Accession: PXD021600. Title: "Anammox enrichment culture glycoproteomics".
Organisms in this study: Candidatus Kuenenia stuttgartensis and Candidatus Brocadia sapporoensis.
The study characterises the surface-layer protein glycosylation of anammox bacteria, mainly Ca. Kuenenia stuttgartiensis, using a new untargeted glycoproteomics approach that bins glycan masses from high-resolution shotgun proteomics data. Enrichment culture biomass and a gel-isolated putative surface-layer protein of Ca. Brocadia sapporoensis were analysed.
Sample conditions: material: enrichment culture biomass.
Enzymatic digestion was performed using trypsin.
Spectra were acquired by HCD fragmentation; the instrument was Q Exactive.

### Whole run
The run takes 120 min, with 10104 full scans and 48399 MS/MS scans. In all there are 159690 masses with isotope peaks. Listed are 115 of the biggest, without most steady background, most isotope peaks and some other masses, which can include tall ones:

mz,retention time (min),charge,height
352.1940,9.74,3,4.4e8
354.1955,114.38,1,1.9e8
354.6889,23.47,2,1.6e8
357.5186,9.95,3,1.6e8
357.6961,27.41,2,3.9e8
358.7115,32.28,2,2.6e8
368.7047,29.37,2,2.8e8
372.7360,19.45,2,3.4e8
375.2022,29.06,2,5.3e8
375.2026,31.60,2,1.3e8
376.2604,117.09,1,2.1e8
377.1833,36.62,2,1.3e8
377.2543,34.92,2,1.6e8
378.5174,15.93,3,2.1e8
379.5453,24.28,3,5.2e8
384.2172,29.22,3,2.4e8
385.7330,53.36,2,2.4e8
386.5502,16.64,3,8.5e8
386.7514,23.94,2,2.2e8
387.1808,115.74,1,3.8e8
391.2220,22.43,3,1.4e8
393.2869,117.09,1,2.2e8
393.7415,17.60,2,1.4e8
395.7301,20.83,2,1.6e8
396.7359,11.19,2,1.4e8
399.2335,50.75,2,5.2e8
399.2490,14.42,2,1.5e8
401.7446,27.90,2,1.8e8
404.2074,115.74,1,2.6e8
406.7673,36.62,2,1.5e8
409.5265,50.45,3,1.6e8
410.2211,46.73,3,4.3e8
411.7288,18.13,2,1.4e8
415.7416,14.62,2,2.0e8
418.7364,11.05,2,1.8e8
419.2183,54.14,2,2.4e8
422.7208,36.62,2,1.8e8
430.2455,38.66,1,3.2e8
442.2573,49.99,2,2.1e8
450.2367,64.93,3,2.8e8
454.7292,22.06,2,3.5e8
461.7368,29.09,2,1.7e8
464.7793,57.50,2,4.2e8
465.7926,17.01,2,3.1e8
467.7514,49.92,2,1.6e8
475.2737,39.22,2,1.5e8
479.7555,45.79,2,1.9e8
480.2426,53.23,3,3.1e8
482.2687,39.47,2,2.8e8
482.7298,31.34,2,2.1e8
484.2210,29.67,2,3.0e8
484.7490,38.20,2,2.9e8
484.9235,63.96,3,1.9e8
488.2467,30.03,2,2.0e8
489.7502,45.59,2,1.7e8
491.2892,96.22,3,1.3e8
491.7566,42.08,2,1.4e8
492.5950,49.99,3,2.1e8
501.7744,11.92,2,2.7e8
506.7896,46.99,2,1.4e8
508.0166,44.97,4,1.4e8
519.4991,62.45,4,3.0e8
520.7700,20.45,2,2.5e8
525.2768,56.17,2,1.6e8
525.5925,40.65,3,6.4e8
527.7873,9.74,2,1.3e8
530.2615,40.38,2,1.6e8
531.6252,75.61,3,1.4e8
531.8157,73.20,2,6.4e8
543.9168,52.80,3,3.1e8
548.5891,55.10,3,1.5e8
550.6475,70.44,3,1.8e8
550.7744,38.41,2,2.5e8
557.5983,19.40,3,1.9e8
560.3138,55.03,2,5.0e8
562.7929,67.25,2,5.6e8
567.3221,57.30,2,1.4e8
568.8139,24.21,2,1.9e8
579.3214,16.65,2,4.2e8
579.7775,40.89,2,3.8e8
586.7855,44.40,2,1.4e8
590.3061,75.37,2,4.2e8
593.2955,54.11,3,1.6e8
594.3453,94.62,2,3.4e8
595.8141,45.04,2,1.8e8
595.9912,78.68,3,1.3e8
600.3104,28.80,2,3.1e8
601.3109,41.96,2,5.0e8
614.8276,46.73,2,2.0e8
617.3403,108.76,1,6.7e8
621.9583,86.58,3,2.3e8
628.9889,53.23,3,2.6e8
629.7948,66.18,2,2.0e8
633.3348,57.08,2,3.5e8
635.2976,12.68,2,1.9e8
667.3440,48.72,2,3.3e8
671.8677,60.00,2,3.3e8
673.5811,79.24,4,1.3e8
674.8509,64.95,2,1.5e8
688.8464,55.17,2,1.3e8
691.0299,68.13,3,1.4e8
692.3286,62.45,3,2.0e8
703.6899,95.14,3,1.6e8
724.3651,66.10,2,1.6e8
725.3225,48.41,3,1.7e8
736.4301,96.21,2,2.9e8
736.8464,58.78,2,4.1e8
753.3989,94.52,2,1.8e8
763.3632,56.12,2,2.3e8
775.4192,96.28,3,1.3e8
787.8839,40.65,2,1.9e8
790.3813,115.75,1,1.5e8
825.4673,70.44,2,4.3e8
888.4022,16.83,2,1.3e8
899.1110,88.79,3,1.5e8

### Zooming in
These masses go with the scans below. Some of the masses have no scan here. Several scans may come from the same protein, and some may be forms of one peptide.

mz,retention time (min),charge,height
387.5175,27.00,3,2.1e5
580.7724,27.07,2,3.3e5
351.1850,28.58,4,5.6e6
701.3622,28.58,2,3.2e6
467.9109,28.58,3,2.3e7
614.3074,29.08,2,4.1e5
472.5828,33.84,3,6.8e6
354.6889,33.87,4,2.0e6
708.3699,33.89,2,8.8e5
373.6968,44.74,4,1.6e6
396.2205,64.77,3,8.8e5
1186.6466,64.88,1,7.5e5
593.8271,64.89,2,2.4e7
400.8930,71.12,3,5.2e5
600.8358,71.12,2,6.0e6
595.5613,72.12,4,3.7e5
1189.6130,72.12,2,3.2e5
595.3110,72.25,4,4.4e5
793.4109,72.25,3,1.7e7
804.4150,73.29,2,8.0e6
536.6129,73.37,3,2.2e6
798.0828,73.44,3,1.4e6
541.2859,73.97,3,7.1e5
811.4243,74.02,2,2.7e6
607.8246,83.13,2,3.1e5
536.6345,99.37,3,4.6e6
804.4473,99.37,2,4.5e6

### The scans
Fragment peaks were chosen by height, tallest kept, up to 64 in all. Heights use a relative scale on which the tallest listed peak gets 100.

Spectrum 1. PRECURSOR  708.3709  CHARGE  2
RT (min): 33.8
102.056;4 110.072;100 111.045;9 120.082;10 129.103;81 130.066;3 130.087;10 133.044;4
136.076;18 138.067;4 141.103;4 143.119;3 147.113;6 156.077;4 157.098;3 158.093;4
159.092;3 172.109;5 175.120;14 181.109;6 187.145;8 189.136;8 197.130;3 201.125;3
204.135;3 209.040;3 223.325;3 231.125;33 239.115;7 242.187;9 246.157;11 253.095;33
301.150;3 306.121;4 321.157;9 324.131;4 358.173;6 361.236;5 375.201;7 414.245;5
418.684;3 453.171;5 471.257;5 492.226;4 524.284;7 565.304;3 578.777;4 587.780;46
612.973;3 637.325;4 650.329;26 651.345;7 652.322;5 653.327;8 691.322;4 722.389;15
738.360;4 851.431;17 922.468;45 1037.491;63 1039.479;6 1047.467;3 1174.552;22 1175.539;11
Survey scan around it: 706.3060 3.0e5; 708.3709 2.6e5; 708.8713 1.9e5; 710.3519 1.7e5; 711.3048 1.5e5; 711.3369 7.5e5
ID: IKHDAEAYLGE[+14.0157]R
How sure: favoured
Could also be: IKHDAEAYLGER[+14.0157] (outside chance)
Protein: Chaperone protein DnaK (hsp70, Q1Q6N6, Kuenenia stuttgartiensis)
Ion assignments, taking the likeliest candidate:
- 102.056: immonium E
- 110.072: immonium H
- 136.076: immonium Y
- 158.093: y1-NH3
- 175.120: y1
- 242.187: b2
- 253.095: int HD
- 301.150: y2-NH3
- 324.131: int HDA
- 358.173: y3-NH3
- 361.236: b3-H2O
- 375.201: y3
- 471.257: y4-NH3
- 578.777: y10-H2O^2+
- 587.780: y10^2+
- 651.345: y5
- 722.389: y6
- 851.431: y7
- 922.468: y8
- 1037.491: y9
- 1174.552: y10

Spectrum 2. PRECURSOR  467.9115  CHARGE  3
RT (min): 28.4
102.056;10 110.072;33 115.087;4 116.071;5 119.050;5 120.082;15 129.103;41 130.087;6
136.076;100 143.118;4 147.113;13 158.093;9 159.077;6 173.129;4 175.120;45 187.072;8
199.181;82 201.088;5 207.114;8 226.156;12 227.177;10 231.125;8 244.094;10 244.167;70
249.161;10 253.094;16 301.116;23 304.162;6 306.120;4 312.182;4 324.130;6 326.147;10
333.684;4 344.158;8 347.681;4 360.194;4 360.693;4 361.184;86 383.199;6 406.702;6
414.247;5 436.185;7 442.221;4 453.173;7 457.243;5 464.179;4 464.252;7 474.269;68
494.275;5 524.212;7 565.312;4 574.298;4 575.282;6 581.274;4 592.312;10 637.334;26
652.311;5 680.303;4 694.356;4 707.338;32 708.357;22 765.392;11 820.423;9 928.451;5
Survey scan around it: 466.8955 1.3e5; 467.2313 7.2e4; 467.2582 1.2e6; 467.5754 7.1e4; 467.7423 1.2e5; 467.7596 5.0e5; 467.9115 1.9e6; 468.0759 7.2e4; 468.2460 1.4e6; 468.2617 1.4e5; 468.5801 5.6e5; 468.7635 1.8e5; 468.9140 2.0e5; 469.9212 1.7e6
ID: IKHDAEAYLGER
How sure: secure
Protein: Chaperone protein DnaK (hsp70, Q1Q6N6, Kuenenia stuttgartiensis)
Ion assignments:
- 102.056: immonium E
- 110.072: immonium H
- 136.076: immonium Y
- 158.093: y1-NH3
- 159.077: int DA-CO
- 175.120: y1
- 187.072: int DA
- 201.088: int AE
- 253.094: int HD
- 304.162: y2
- 324.130: int HDA
- 344.158: y3-NH3
- 347.681: b6^2+
- 361.184: y3
- 383.199: b7^2+
- 453.173: int HDAE
- 457.243: y4-NH3
- 474.269: y4
- 494.275: b4
- 565.312: b5
- 637.334: y5
- 694.356: b6
- 765.392: b7
- 928.451: b8
Further peaks fit a co-eluting peptide: LIDQGYPK [z=2] - y1 147.113, b2 227.177, y2 244.167, y4 464.252, y5 592.312, y6 707.338, y7 820.423

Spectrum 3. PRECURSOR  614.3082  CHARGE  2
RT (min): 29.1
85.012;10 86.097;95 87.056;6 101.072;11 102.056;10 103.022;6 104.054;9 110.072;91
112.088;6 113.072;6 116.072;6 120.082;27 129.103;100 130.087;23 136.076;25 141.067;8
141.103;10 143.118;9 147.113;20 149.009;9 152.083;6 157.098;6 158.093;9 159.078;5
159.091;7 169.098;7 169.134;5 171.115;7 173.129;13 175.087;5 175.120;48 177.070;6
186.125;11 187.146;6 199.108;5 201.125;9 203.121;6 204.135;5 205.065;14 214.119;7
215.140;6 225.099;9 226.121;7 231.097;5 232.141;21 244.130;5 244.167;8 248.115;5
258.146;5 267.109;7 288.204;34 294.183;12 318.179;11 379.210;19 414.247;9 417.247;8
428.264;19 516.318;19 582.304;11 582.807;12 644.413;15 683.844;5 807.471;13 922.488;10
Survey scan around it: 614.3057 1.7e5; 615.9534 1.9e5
ID: M[+15.9949]GTDYKVEIR
How sure: secure
Protein: Chaperone protein DnaK (hsp70, Q1Q6N6, Kuenenia stuttgartiensis)
Ion assignments:
- 86.097: immonium L/I
- 102.056: immonium E
- 104.054: immonium M
- 112.088: immonium R-NH3
- 136.076: immonium Y
- 141.067: b2-CH4SO
- 158.093: y1-NH3
- 175.120: y1
- 177.070: a2
- 205.065: b2
- 288.204: y2
- 417.247: y3
- 516.318: y4
- 644.413: y5
- 807.471: y6

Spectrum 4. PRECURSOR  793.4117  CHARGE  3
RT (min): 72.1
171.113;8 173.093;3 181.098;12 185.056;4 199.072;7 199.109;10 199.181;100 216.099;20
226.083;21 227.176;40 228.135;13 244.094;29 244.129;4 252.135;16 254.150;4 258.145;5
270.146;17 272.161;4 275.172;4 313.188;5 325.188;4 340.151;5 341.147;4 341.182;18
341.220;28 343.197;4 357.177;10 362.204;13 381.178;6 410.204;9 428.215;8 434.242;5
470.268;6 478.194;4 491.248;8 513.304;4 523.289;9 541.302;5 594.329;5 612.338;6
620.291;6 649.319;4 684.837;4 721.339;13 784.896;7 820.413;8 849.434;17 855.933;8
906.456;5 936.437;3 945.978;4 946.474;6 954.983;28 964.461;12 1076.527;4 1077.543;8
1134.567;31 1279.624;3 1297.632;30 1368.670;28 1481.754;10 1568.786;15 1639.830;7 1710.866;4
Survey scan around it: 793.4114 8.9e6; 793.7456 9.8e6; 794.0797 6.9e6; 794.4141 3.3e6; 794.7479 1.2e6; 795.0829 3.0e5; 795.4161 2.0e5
ID: IINEPTAASLAYGLDKTEESQK
How sure: secure
Protein: Chaperone protein DnaK (hsp70, Q1Q6N6, Kuenenia stuttgartiensis)
Ion assignments:
- 171.113: int GL
- 173.093: y3-NH3^2+
- 181.098: int PT-H2O
- 199.109: int PT
- 199.181: a2
- 216.099: int SQ
- 226.083: int NE-H2O
- 227.176: b2
- 228.135: int IN
- 244.094: int NE
- 244.129: int DK
- 252.135: int PTA-H2O
- 254.150: int ASL-H2O
- 258.145: y2-NH3
- 270.146: int PTA
- 272.161: int ASL
- 275.172: y2
- 341.147: int NEP
- 341.182: int PTAA
- 341.220: b3
- 343.197: int AASL
- 357.177: int INE
- 362.204: y3
- 428.215: int PTAAS
- 491.248: y4
- 541.302: int PTAASL
- 620.291: y5
- 649.319: y11^2+
- 684.837: y12^2+
- 721.339: y6
- 784.896: y14^2+
- 820.413: y15^2+
- 849.434: y7
- 855.933: y16^2+
- 906.456: y17^2+
- 945.978: y18-H2O^2+
- 946.474: y18-NH3^2+
- 954.983: y18^2+
- 964.461: y8
- 1076.527: y20^2+
- 1077.543: y9
- 1134.567: y10
- 1279.624: y11-H2O
- 1297.632: y11
- 1368.670: y12
- 1481.754: y13
- 1568.786: y14
- 1639.830: y15
- 1710.866: y16

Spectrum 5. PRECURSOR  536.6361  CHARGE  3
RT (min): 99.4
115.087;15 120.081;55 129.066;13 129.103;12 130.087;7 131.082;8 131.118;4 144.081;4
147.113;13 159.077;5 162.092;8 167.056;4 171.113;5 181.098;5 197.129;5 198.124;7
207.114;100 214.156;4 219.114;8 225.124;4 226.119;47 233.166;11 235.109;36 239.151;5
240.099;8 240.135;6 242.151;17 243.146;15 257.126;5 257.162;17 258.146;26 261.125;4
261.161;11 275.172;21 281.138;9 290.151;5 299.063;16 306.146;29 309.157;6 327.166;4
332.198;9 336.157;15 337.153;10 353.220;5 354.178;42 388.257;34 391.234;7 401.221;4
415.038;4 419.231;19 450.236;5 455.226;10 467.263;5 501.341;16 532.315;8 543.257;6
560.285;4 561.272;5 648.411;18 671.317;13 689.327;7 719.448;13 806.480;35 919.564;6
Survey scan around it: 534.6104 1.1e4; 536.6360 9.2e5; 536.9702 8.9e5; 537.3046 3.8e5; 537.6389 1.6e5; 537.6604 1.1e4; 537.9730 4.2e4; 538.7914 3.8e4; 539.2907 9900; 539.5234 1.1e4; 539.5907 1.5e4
ID: SFTPQQISAFILQK
How sure: secure
Protein: Chaperone protein DnaK (hsp70, Q1Q6N6, Kuenenia stuttgartiensis)
Ion assignments:
- 120.081: immonium F
- 129.103: y1-H2O
- 130.087: y1-NH3
- 131.082: int SA-CO
- 147.113: y1
- 159.077: int SA
- 198.124: int PQ-CO
- 207.114: a2
- 214.156: int QI-CO
- 219.114: int AF
- 226.119: int PQ
- 233.166: int FI-CO
- 235.109: b2
- 242.151: int QI
- 257.126: int QQ
- 257.162: y2-H2O
- 258.146: y2-NH3
- 261.161: int FI
- 275.172: y2
- 306.146: int SAF
- 309.157: int TPQ-H2O
- 327.166: int TPQ
- 332.198: int AFI
- 336.157: b3
- 354.178: int PQQ
- 388.257: y3
- 419.231: int ISAF
- 455.226: int TPQQ
- 467.263: int PQQI
- 501.341: y4
- 543.257: b5-H2O
- 561.272: b5
- 648.411: y5
- 671.317: b6-H2O
- 689.327: b6
- 719.448: y6
- 806.480: y7
- 919.564: y8

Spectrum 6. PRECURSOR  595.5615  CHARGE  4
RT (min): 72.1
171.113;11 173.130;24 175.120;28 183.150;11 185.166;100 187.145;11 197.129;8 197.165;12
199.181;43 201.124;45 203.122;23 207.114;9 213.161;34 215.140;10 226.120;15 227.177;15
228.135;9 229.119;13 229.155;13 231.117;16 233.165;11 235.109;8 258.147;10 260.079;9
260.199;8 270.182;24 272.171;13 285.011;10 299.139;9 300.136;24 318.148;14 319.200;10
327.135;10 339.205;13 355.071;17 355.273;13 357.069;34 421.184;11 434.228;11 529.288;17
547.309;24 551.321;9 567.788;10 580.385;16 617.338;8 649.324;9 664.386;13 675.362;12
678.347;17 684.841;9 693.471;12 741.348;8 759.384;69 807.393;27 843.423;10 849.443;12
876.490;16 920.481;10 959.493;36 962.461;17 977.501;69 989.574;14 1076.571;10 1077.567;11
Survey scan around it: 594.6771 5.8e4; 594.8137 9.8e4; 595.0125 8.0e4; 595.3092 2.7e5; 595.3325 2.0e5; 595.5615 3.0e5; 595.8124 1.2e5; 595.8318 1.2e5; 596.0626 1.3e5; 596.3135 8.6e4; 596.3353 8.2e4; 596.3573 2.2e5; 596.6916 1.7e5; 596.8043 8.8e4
ID: IINEPTAASLAYGLDKTEESQK isolated at M+1
How sure: uncertain
Protein: Chaperone protein DnaK (hsp70, Q1Q6N6, Kuenenia stuttgartiensis), if the peptide is right
Ion assignments:
- 199.181: a2
- 227.177: b2
- 258.147: y2-NH3
- 567.788: y10^2+
- 649.324: y11^2+
- 684.841: y12^2+
- 849.443: y7
- 1077.567: y9

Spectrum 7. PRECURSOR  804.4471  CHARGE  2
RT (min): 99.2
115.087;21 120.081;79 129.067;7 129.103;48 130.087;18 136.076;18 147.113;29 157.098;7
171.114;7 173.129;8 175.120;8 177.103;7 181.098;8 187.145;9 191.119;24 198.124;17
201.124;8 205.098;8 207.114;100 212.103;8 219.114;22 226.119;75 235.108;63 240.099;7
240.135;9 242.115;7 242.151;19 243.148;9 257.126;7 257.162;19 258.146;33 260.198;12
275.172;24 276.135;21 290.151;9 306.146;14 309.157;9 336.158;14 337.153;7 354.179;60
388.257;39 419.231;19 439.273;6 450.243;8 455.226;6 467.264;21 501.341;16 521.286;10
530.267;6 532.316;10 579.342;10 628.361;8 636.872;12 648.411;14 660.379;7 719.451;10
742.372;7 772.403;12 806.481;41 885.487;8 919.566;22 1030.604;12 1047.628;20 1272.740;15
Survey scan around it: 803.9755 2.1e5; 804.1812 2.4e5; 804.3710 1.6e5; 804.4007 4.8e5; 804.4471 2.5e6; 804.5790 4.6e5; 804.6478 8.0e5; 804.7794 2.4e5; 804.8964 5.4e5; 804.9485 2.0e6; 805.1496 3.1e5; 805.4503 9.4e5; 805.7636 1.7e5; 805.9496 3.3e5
Same neutral mass as scan 5, in a different charge state and at about the same time. The peaks in common include scan 5's y1, y2, y3, y4, y5, y6, y7 and y8.
ID: SFTPQQISAFILQK
How sure: secure
Protein: Chaperone protein DnaK (hsp70, Q1Q6N6, Kuenenia stuttgartiensis)
Ion assignments:
- 120.081: immonium F
- 129.103: y1-H2O
- 130.087: y1-NH3
- 147.113: y1
- 173.129: int IS-CO
- 191.119: int AF-CO
- 198.124: int PQ-CO
- 201.124: int IS
- 207.114: a2
- 219.114: int AF
- 226.119: int PQ
- 235.108: b2
- 242.151: int QI
- 257.126: int QQ
- 257.162: y2-H2O
- 258.146: y2-NH3
- 275.172: y2
- 306.146: int SAF
- 336.158: b3
- 354.179: int PQQ
- 388.257: y3
- 419.231: int ISAF
- 455.226: int TPQQ
- 467.264: int PQQI
- 501.341: y4
- 579.342: y10-H2O^2+
- 628.361: y11-NH3^2+
- 636.872: y11^2+
- 648.411: y5
- 719.451: y6
- 806.481: y7
- 919.566: y8
- 1030.604: y9-NH3
- 1047.628: y9
- 1272.740: y11

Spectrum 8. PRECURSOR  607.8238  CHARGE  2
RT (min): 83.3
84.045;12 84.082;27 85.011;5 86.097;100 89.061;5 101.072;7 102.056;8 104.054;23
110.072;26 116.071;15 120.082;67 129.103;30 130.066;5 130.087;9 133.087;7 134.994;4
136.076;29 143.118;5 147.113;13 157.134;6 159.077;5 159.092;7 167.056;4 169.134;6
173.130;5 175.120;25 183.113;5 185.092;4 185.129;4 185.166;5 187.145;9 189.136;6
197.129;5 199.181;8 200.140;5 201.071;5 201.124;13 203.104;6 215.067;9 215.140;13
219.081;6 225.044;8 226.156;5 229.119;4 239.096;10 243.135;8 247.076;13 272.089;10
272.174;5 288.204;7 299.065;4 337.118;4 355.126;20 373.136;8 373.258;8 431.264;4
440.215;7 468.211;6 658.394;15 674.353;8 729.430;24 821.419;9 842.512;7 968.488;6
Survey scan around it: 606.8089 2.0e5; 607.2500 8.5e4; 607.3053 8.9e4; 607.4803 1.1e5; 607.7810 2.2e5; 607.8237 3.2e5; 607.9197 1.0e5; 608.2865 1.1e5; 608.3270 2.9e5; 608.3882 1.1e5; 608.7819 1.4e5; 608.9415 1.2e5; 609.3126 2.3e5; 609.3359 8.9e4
ID: [+27.9949]-DAGTIAGLDVVR
How sure: probable
Protein: Chaperone protein DnaK (hsp70, Q1Q6N6, Kuenenia stuttgartiensis)
Ion assignments:
- 86.097: immonium L/I
- 175.120: y1
- 215.067: b2
- 272.089: b3
- 355.126: b4-H2O
- 373.136: b4
- 373.258: y3
- 468.211: b5-H2O
- 658.394: y6
- 729.430: y7
- 842.512: y8

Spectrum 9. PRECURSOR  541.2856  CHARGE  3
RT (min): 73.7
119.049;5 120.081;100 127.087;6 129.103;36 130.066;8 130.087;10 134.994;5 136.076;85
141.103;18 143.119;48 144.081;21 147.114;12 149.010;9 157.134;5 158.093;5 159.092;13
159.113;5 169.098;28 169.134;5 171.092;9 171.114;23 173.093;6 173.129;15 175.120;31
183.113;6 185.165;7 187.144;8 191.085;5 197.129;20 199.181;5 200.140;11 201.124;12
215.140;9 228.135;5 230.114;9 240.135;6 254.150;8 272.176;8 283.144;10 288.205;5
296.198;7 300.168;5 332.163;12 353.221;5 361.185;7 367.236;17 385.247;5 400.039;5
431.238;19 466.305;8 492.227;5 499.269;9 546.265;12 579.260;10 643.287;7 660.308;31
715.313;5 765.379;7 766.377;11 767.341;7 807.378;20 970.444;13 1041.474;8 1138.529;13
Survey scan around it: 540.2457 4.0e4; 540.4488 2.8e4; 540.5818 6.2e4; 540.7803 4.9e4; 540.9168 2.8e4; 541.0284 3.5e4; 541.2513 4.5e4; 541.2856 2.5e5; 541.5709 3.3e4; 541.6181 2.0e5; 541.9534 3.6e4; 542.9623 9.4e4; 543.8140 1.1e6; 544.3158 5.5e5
ID: AVITVPAYFNDNQR[+14.0157]
How sure: outside chance
Could also be: AVITVPAYFND[+14.0157]NQR (outside chance)
Protein: Chaperone protein DnaK (hsp70, Q1Q6N6, Kuenenia stuttgartiensis), if the peptide is right
Ion assignments, taking the likeliest candidate:
- 120.081: immonium F
- 136.076: immonium Y
- 141.103: int PA-CO
- 143.119: a2
- 169.098: int PA
- 169.134: int VP-CO
- 171.114: b2
- 173.129: int TV-CO
- 183.113: int TV-H2O
- 187.144: int IT-CO
- 197.129: int VP
- 201.124: int TV
- 215.140: int IT
- 300.168: y2-NH3
- 332.163: int PAY
- 367.236: b4-H2O
- 385.247: b4
- 431.238: y3
- 466.305: b5-H2O
- 546.265: y4
- 643.287: y5-NH3
- 660.308: y5
- 807.378: y6
- 970.444: y7
- 1041.474: y8
- 1138.529: y9

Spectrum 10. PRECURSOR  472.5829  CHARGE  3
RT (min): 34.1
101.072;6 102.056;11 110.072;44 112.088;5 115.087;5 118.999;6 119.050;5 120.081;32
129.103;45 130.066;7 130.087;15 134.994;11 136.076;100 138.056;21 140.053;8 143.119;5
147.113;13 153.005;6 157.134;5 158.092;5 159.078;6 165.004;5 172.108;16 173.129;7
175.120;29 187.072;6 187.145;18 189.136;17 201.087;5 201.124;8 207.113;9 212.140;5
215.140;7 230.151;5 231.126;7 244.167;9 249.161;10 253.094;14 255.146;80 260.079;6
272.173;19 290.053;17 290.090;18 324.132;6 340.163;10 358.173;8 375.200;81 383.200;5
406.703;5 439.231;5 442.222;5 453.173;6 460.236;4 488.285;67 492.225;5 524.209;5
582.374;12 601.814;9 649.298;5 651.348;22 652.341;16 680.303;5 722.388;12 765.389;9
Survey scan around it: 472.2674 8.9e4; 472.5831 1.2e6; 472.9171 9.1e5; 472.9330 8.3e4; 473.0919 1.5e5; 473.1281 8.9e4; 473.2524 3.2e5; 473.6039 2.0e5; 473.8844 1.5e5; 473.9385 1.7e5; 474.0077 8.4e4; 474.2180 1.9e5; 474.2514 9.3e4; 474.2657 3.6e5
ID: IKHDAEAYLGE[+14.0157]R
How sure: outside chance
Could also be: IKHDAEAYLGER[+14.0157] (outside chance)
Protein: Chaperone protein DnaK (hsp70, Q1Q6N6, Kuenenia stuttgartiensis), if the peptide is right
Ion assignments, taking the likeliest candidate:
- 102.056: immonium E
- 110.072: immonium H
- 112.088: immonium R-NH3
- 136.076: immonium Y
- 158.092: y1-NH3
- 175.120: y1
- 324.132: int HDA
- 358.173: y3-NH3
- 375.200: y3
- 383.200: b7^2+
- 453.173: int HDAE
- 488.285: y4
- 651.348: y5
- 722.388: y6
- 765.389: b7

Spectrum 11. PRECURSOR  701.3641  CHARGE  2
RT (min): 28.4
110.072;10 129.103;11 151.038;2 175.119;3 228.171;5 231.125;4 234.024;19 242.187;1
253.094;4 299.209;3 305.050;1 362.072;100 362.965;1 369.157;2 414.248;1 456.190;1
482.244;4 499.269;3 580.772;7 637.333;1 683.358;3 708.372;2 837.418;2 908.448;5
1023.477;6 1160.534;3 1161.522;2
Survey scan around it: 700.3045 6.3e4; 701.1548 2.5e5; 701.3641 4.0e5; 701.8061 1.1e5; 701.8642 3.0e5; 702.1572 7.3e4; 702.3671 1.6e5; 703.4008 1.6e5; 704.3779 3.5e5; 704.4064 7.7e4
ID: IKHDAEAYLGER
How sure: secure
Protein: Chaperone protein DnaK (hsp70, Q1Q6N6, Kuenenia stuttgartiensis)
Ion assignments:
- 110.072: immonium H
- 175.119: y1
- 242.187: b2
- 580.772: y10^2+
- 637.333: y5
- 708.372: y6
- 837.418: y7
- 908.448: y8
- 1023.477: y9
- 1160.534: y10

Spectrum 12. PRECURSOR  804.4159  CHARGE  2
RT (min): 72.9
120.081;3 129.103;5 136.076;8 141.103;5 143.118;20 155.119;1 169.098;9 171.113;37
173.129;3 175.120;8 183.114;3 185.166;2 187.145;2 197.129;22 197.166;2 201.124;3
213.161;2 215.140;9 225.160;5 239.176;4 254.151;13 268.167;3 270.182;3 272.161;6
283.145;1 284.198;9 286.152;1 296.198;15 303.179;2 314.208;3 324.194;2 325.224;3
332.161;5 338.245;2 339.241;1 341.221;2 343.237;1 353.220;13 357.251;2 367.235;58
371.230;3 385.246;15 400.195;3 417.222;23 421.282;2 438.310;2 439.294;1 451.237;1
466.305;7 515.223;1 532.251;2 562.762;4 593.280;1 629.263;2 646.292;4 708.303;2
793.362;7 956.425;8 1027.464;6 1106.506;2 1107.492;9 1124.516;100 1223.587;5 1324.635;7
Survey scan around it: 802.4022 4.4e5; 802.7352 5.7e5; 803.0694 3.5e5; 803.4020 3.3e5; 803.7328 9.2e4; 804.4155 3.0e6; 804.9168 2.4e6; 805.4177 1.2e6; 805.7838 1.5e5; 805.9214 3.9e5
ID: AVITVPAYFNDNQR
How sure: secure
Protein: Chaperone protein DnaK (hsp70, Q1Q6N6, Kuenenia stuttgartiensis)
Ion assignments:
- 120.081: immonium F
- 136.076: immonium Y
- 141.103: int PA-CO
- 143.118: a2
- 169.098: int PA
- 171.113: b2
- 173.129: int TV-CO
- 175.120: y1
- 183.114: int TV-H2O
- 185.166: int VI-CO
- 187.145: int IT-CO
- 197.129: int VP
- 201.124: int TV
- 213.161: int VI
- 215.140: int IT
- 268.167: int VPA
- 284.198: b3
- 286.152: y2-NH3
- 296.198: int VIT-H2O
- 303.179: y2
- 314.208: int VIT
- 332.161: int PAY
- 357.251: a4
- 367.235: b4-H2O
- 385.246: b4
- 400.195: y3-NH3
- 417.222: y3
- 466.305: b5-H2O
- 515.223: y4-NH3
- 532.251: y4
- 562.762: y9^2+
- 629.263: y5-NH3
- 646.292: y5
- 708.303: int PAYFND
- 793.362: y6
- 956.425: y7
- 1027.464: y8
- 1106.506: y9-H2O
- 1107.492: y9-NH3
- 1124.516: y9
- 1223.587: y10
- 1324.635: y11

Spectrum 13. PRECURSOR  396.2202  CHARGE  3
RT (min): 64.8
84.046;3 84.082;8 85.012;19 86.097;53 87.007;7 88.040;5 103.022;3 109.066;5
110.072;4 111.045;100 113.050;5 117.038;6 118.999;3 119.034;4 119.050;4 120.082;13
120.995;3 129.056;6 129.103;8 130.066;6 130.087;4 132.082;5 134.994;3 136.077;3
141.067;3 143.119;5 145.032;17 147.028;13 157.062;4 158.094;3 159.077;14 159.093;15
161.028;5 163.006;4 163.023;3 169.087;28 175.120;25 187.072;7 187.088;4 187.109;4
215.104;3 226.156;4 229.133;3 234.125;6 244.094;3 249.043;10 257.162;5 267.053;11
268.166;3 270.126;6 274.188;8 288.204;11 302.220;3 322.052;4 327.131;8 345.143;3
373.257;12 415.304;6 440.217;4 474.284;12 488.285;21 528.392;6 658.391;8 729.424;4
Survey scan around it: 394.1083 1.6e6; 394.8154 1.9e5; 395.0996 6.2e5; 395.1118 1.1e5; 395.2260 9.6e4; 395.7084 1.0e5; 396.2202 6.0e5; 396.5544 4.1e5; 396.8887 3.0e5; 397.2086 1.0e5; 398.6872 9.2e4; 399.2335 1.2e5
Relative to scan 8, the neutral mass is about 27.99 Da lighter. Shared peaks include that scan's y1, y3, y6 and y7. Shifted by that mass: scan 8's b2 to 187.072, b3 to 244.094, b4 to 345.143.
ID: DAGTIAGLDVVR
How sure: secure
Protein: Chaperone protein DnaK (hsp70, Q1Q6N6, Kuenenia stuttgartiensis)
Ion assignments:
- 86.097: immonium L/I
- 88.040: a1
- 158.094: y1-NH3
- 159.077: a2
- 175.120: y1
- 187.072: b2
- 244.094: b3
- 257.162: y2-NH3
- 274.188: y2
- 327.131: b4-H2O
- 345.143: b4
- 373.257: y3
- 440.217: b5-H2O
- 488.285: y4
- 658.391: y6
- 729.424: y7

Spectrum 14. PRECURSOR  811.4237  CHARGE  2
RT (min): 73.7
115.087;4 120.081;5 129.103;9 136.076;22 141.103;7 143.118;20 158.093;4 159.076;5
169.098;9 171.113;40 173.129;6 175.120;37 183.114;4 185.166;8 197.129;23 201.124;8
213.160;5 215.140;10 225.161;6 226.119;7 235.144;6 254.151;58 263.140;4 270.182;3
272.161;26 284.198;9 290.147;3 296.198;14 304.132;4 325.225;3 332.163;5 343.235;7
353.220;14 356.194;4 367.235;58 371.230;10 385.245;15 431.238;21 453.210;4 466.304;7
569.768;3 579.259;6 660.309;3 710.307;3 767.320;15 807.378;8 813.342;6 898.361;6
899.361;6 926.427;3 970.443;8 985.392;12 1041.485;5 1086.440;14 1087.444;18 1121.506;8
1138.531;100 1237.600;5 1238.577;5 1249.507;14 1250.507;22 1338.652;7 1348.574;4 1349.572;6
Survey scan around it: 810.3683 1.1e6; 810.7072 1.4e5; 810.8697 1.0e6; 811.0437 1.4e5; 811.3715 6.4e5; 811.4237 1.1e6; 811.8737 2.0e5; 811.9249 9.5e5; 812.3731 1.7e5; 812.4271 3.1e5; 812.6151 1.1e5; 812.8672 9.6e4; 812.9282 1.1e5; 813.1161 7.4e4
ID: no peptide assigned

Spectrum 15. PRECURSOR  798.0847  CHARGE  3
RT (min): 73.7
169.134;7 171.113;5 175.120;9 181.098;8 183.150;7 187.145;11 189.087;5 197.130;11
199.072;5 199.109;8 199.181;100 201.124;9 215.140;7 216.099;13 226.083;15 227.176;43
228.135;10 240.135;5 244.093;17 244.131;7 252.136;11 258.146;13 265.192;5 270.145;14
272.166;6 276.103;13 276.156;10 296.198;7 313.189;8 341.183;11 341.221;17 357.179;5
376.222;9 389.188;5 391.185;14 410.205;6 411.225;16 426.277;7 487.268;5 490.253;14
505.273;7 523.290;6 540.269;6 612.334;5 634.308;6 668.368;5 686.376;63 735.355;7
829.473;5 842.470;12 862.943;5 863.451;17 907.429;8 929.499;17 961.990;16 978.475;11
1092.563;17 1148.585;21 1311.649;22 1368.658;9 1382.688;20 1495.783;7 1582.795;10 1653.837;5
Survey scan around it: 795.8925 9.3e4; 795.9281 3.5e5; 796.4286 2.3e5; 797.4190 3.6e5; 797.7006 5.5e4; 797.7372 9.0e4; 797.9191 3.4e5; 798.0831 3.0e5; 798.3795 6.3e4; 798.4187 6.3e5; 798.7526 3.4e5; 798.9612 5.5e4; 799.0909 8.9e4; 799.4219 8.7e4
ID: IINEPTAASLAYGLDKTEE[+14.0157]SQK
How sure: uncertain
Could also be: IINEPTAASLAYGLDKTEESQK[+14.0157] (outside chance); IINEPTAASLAYGLDKTE[+14.0157]ESQK (outside chance)
Protein: Chaperone protein DnaK (hsp70, Q1Q6N6, Kuenenia stuttgartiensis), if the peptide is right
Ion assignments, taking the likeliest candidate:
- 171.113: int GL
- 181.098: int PT-H2O
- 199.109: int PT
- 199.181: a2
- 201.124: int SL
- 216.099: int SQ
- 226.083: int NE-H2O
- 227.176: b2
- 228.135: int IN
- 244.093: int NE
- 244.131: y4-H2O^2+
- 252.136: int PTA-H2O
- 258.146: y2-NH3
- 270.145: int PTA
- 341.183: int PTAA
- 341.221: b3
- 357.179: int INE
- 634.308: y5
- 668.368: b6
- 735.355: y6
- 862.943: y16^2+
- 863.451: y7
- 961.990: y18^2+
- 978.475: y8
- 1148.585: y10
- 1311.649: y11
- 1382.688: y12
- 1495.783: y13
- 1582.795: y14
- 1653.837: y15

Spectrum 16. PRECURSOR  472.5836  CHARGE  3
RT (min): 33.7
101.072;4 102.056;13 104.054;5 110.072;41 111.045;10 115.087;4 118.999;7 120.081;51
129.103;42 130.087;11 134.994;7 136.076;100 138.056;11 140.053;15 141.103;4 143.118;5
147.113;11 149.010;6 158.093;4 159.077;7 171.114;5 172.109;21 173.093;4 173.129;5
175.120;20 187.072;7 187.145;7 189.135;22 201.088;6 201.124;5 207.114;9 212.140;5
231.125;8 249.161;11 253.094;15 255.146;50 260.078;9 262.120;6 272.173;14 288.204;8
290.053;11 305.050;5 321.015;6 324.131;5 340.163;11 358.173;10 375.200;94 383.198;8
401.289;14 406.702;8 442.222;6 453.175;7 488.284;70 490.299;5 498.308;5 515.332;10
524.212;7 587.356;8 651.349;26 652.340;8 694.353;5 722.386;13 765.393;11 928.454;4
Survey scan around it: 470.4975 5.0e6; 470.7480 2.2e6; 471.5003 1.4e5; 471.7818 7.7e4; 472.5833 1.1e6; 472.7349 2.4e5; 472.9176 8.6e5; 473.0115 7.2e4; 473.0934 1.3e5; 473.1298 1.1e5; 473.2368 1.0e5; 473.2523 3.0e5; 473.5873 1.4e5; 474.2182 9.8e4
ID: IKHDAEAYLGE[+14.0157]R
How sure: outside chance
Could also be: IKHDAEAYLGER[+14.0157] (outside chance)
Protein: Chaperone protein DnaK (hsp70, Q1Q6N6, Kuenenia stuttgartiensis), if the peptide is right
Ion assignments, taking the likeliest candidate:
- 102.056: immonium E
- 110.072: immonium H
- 136.076: immonium Y
- 143.118: int LG-CO
- 158.093: y1-NH3
- 159.077: int DA-CO
- 171.114: int LG
- 173.093: int AE-CO
- 175.120: y1
- 187.072: int DA
- 201.088: int AE
- 253.094: int HD
- 324.131: int HDA
- 358.173: y3-NH3
- 375.200: y3
- 383.198: b7^2+
- 453.175: int HDAE
- 488.284: y4
- 651.349: y5
- 694.353: b6
- 722.386: y6
- 765.393: b7
- 928.454: b8

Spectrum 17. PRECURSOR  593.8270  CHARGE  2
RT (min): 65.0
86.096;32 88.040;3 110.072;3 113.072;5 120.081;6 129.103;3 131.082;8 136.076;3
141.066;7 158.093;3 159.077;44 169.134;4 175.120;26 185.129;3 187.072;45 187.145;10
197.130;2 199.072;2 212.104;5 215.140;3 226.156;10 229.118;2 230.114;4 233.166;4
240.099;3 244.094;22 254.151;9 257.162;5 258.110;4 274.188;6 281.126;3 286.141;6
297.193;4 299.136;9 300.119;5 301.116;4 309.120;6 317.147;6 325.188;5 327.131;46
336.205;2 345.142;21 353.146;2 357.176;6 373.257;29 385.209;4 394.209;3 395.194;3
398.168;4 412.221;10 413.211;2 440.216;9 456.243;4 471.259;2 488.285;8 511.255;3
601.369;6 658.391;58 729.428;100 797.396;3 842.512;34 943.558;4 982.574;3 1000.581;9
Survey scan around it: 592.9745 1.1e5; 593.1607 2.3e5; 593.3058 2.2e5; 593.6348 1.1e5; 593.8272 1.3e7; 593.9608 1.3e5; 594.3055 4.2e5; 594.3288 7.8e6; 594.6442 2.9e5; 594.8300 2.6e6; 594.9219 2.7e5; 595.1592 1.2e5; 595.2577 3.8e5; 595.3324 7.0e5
Same neutral mass as scan 13, at another charge and at about the same time. Recurring here: scan 13's b3, b4, y1, y2, y3, y4, y6 and y7.
ID: DAGTIAGLDVVR
How sure: secure
Protein: Chaperone protein DnaK (hsp70, Q1Q6N6, Kuenenia stuttgartiensis)
Ion assignments:
- 86.096: immonium L/I
- 88.040: a1
- 158.093: y1-NH3
- 159.077: a2
- 175.120: y1
- 185.129: int IA
- 187.072: b2
- 187.145: int TI-CO
- 197.130: int TI-H2O
- 212.104: int AGT-H2O
- 215.140: int TI
- 229.118: int LD
- 230.114: int AGT
- 244.094: b3
- 257.162: y2-NH3
- 274.188: y2
- 286.141: int GLD
- 317.147: a4
- 327.131: b4-H2O
- 345.142: b4
- 357.176: int AGLD
- 373.257: y3
- 385.209: int GLDV
- 440.216: b5-H2O
- 471.259: y4-NH3
- 488.285: y4
- 511.255: b6-H2O
- 601.369: y5
- 658.391: y6
- 729.428: y7
- 842.512: y8
- 943.558: y9
- 982.574: y10-H2O
- 1000.581: y10

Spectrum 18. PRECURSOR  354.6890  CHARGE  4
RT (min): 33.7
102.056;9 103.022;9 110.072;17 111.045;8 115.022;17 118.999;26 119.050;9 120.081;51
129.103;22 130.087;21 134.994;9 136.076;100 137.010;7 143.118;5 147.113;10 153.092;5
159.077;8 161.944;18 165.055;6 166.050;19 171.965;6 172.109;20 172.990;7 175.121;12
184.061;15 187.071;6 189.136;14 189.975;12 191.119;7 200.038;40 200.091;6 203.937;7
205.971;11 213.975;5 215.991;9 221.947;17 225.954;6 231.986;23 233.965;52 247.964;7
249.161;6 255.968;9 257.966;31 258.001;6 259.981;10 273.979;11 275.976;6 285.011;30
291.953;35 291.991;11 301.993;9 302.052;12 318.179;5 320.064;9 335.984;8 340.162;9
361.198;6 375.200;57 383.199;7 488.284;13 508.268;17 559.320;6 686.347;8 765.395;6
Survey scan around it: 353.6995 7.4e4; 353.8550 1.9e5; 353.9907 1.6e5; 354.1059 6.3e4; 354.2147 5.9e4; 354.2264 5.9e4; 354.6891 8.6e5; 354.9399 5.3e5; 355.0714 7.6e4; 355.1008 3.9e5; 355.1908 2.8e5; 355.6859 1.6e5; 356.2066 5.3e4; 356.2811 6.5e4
ID: IKHDAEAYLGER[+14.0157]
How sure: outside chance
Could also be: IKHDAEAYLGE[+14.0157]R (outside chance)
Protein: Chaperone protein DnaK (hsp70, Q1Q6N6, Kuenenia stuttgartiensis), if the peptide is right
Ion assignments, taking the likeliest candidate:
- 102.056: immonium E
- 110.072: immonium H
- 136.076: immonium Y
- 172.109: y1-NH3
- 189.136: y1
- 318.179: y2
- 375.200: y3
- 383.199: b7^2+
- 488.284: y4
- 765.395: b7

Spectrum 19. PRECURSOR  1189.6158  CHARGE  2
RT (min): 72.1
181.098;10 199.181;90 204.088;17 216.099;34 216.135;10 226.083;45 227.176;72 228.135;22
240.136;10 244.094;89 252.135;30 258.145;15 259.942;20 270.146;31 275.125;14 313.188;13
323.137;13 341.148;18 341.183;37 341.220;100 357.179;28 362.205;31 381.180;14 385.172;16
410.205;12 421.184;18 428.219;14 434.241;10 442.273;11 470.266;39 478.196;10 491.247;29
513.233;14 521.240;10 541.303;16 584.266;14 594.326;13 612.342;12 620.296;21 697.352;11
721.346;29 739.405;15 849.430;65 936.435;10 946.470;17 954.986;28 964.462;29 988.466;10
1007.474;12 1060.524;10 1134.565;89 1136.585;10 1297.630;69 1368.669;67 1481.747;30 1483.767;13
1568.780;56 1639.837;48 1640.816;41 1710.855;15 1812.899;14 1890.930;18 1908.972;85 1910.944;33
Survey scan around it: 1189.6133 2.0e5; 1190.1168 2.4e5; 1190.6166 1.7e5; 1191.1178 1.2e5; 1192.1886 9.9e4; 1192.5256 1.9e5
Same neutral mass as scan 4, at another charge and at about the same time. Shared peaks include that scan's y10, y11, y12, y13, y14, y15, y16 and y18^2+.
ID: IINEPTAASLAYGLDKTEESQK
How sure: secure
Protein: Chaperone protein DnaK (hsp70, Q1Q6N6, Kuenenia stuttgartiensis)
Ion assignments:
- 199.181: a2
- 216.099: int SQ
- 226.083: int NE-H2O
- 227.176: b2
- 228.135: int IN
- 244.094: int NE
- 252.135: int PTA-H2O
- 258.145: y2-NH3
- 270.146: int PTA
- 323.137: int NEP-H2O
- 341.148: int NEP
- 341.183: int PTAA
- 341.220: b3
- 357.179: int INE
- 362.205: y3
- 428.219: int PTAAS
- 470.266: b4
- 491.247: y4
- 541.303: int PTAASL
- 620.296: y5
- 721.346: y6
- 739.405: b7
- 849.430: y7
- 946.470: y18-NH3^2+
- 954.986: y18^2+
- 964.462: y8
- 1060.524: y9-NH3
- 1134.565: y10
- 1297.630: y11
- 1368.669: y12
- 1481.747: y13
- 1568.780: y14
- 1639.837: y15
- 1710.855: y16
- 1890.930: y18-H2O
- 1908.972: y18

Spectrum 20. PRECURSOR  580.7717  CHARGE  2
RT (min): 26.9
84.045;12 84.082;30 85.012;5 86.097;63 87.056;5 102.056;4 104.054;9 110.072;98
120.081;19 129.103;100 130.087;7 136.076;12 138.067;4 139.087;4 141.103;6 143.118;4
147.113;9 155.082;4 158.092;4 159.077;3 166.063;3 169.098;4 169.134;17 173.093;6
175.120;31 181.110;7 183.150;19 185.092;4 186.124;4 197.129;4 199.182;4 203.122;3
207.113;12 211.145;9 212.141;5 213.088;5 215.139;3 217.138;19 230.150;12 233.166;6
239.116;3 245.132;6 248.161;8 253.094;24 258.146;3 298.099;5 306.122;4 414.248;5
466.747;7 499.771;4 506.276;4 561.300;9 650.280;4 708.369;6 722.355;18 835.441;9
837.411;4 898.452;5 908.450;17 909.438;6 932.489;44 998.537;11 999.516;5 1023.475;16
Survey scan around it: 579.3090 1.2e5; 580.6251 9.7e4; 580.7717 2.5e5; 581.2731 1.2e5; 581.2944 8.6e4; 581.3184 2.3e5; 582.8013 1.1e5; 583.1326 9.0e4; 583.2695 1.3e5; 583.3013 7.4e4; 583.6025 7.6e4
Against scan 11, the neutral mass is about 241.18 Da lighter. The peaks in common include that scan's y1, y6, y7, y8 and y9.
ID: HDAEAYLGER
How sure: secure
Protein: Chaperone protein DnaK (hsp70, Q1Q6N6, Kuenenia stuttgartiensis)
Ion assignments:
- 84.045: immonium E-H2O
- 86.097: immonium L/I
- 102.056: immonium E
- 110.072: immonium H
- 136.076: immonium Y
- 158.092: y1-NH3
- 175.120: y1
- 253.094: b2
- 306.122: b3-H2O
- 708.369: y6
- 837.411: y7
- 908.450: y8
- 1023.475: y9
Further peaks fit a co-eluting peptide: TKPLSEVMTR [z=2] - b2 230.150, y4 506.276, y6 722.355, y7 835.441, y8 932.489

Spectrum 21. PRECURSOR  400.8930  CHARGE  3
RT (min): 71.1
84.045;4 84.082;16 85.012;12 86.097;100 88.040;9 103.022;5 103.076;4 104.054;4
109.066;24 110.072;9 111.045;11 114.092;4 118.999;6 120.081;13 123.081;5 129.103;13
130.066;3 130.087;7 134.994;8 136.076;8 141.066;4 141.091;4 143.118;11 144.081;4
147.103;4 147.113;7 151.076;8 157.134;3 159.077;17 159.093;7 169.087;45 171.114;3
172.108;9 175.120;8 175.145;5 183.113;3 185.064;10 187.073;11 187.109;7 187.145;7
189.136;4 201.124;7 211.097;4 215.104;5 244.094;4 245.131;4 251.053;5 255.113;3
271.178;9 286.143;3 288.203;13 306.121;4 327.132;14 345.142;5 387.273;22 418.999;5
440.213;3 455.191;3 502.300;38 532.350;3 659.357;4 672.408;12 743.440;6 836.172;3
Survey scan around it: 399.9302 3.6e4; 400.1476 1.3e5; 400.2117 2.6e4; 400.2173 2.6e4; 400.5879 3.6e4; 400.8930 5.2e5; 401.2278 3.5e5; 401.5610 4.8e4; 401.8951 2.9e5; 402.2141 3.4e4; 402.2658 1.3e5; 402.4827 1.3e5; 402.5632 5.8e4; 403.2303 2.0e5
Compared with scan 17, this peptide measures about 14.02 Da heavier. Shared peaks include that scan's b2, b3 and b4. Shifted by that mass: that scan's y1 to 189.136, y2 to 288.203, y3 to 387.273, y4 to 502.300, y6 to 672.408.
ID: DAGTIAGLDVVR[+14.0157]
How sure: probable
Protein: Chaperone protein DnaK (hsp70, Q1Q6N6, Kuenenia stuttgartiensis)
Ion assignments:
- 86.097: immonium L/I
- 88.040: a1
- 143.118: int GL-CO
- 159.077: a2
- 171.114: int GL
- 172.108: y1-NH3
- 187.073: b2
- 187.109: int DV-CO
- 189.136: y1
- 215.104: int DV
- 244.094: b3
- 271.178: y2-NH3
- 286.143: int GLD
- 288.203: y2
- 327.132: b4-H2O
- 345.142: b4
- 387.273: y3
- 440.213: b5-H2O
- 502.300: y4
- 672.408: y6
- 743.440: y7

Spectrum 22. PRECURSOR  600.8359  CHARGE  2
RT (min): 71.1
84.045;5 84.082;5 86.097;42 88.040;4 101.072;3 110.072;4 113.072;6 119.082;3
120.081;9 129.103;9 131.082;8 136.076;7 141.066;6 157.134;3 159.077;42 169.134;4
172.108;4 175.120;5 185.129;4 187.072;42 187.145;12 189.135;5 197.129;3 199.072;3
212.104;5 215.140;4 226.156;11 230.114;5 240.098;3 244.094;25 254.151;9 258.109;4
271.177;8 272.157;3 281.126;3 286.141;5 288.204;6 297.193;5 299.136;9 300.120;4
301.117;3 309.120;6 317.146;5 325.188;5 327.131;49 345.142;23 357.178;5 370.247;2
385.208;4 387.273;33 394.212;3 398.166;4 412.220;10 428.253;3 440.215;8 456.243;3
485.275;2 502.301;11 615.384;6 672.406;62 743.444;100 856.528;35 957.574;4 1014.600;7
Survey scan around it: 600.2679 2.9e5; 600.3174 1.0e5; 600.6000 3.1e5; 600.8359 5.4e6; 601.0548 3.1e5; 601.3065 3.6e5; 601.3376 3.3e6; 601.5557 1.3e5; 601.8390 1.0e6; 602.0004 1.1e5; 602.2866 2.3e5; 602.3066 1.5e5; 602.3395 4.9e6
Same neutral mass as scan 21, at another charge and at about the same time. Recurring here: scan 21's b3, b4, y1, y2, y3, y4, y6 and y7.
ID: DAGTIAGLDVVR[+14.0157]
How sure: probable
Protein: Chaperone protein DnaK (hsp70, Q1Q6N6, Kuenenia stuttgartiensis)
Ion assignments:
- 86.097: immonium L/I
- 88.040: a1
- 157.134: int IA-CO
- 159.077: a2
- 172.108: y1-NH3
- 185.129: int IA
- 187.072: b2
- 187.145: int TI-CO
- 189.135: y1
- 197.129: int TI-H2O
- 212.104: int AGT-H2O
- 215.140: int TI
- 230.114: int AGT
- 244.094: b3
- 271.177: y2-NH3
- 286.141: int GLD
- 288.204: y2
- 317.146: a4
- 327.131: b4-H2O
- 345.142: b4
- 357.178: int AGLD
- 370.247: y3-NH3
- 385.208: int GLDV
- 387.273: y3
- 440.215: b5-H2O
- 485.275: y4-NH3
- 502.301: y4
- 615.384: y5
- 672.406: y6
- 743.444: y7
- 856.528: y8
- 957.574: y9
- 1014.600: y10

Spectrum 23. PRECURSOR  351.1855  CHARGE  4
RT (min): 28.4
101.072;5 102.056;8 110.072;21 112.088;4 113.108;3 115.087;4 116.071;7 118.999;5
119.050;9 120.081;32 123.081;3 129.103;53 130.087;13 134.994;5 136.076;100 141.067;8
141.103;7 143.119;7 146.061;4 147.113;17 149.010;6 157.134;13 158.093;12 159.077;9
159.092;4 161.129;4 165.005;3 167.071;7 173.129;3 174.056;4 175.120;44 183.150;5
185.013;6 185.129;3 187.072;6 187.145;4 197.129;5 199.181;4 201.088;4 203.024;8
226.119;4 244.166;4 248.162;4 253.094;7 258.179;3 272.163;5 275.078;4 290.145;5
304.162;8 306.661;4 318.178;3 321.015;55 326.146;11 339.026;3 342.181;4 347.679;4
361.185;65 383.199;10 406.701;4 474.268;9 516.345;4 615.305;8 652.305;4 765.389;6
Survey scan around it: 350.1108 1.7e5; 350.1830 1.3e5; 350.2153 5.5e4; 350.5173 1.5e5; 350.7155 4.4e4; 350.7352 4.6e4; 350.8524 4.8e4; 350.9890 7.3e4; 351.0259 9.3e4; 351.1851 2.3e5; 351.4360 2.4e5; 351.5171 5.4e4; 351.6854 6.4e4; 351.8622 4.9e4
Same neutral mass as scan 2, in a different charge state and at about the same time. Shared peaks include that scan's b6^2+, b7, b7^2+, y1, y2, y3 and y4.
ID: IKHDAEAYLGER
How sure: secure
Protein: Chaperone protein DnaK (hsp70, Q1Q6N6, Kuenenia stuttgartiensis)
Ion assignments:
- 102.056: immonium E
- 110.072: immonium H
- 112.088: immonium R-NH3
- 136.076: immonium Y
- 158.093: y1-NH3
- 175.120: y1
- 304.162: y2
- 347.679: b6^2+
- 361.185: y3
- 383.199: b7^2+
- 474.268: y4
- 765.389: b7

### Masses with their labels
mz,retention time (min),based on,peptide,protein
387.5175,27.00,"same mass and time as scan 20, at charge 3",HDAEAYLGER,hsp70
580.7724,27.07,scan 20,HDAEAYLGER,hsp70
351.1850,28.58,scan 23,IKHDAEAYLGER,hsp70
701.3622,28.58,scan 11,IKHDAEAYLGER,hsp70
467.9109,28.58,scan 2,IKHDAEAYLGER,hsp70
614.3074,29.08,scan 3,M[+15.9949]GTDYKVEIR,hsp70
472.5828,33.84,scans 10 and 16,IKHDAEAYLGE[+14.0157]R (only a guess),"hsp70, if the peptide is right"
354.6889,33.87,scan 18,IKHDAEAYLGER[+14.0157] (only a guess),"hsp70, if the peptide is right"
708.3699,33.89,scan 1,IKHDAEAYLGE[+14.0157]R (site uncertain),hsp70
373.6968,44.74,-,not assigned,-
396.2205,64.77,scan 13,DAGTIAGLDVVR,hsp70
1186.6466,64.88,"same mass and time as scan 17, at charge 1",DAGTIAGLDVVR,hsp70
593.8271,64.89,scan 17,DAGTIAGLDVVR,hsp70
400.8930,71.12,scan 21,DAGTIAGLDVVR[+14.0157],hsp70
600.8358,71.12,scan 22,DAGTIAGLDVVR[+14.0157],hsp70
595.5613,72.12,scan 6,IINEPTAASLAYGLDKTEESQK isolated at M+1 (uncertain),"hsp70, if the peptide is right"
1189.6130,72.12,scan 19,IINEPTAASLAYGLDKTEESQK,hsp70
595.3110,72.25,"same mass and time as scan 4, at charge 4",IINEPTAASLAYGLDKTEESQK,hsp70
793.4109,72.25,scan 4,IINEPTAASLAYGLDKTEESQK,hsp70
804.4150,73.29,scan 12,AVITVPAYFNDNQR,hsp70
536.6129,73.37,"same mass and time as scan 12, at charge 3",AVITVPAYFNDNQR,hsp70
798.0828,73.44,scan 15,IINEPTAASLAYGLDKTEE[+14.0157]SQK (only a guess),"hsp70, if the peptide is right"
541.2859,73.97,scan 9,AVITVPAYFNDNQR[+14.0157] (only a guess),"hsp70, if the peptide is right"
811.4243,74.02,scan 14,not assigned,-
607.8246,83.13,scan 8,[+27.9949]-DAGTIAGLDVVR,hsp70
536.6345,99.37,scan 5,SFTPQQISAFILQK,hsp70
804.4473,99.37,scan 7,SFTPQQISAFILQK,hsp70

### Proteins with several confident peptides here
- Scans 1, 2, 3, 4, 5, 7, 8, 11, 12, 13, 17, 19, 20, 21, 22 and 23: 7 peptides of Chaperone protein DnaK (hsp70, Q1Q6N6, Kuenenia stuttgartiensis). These scans cover residues 77-86, 89-114, 118-131 and 136-169 of its 622 residues. Scans 6, 9, 10, 15, 16 and 18 may belong here too.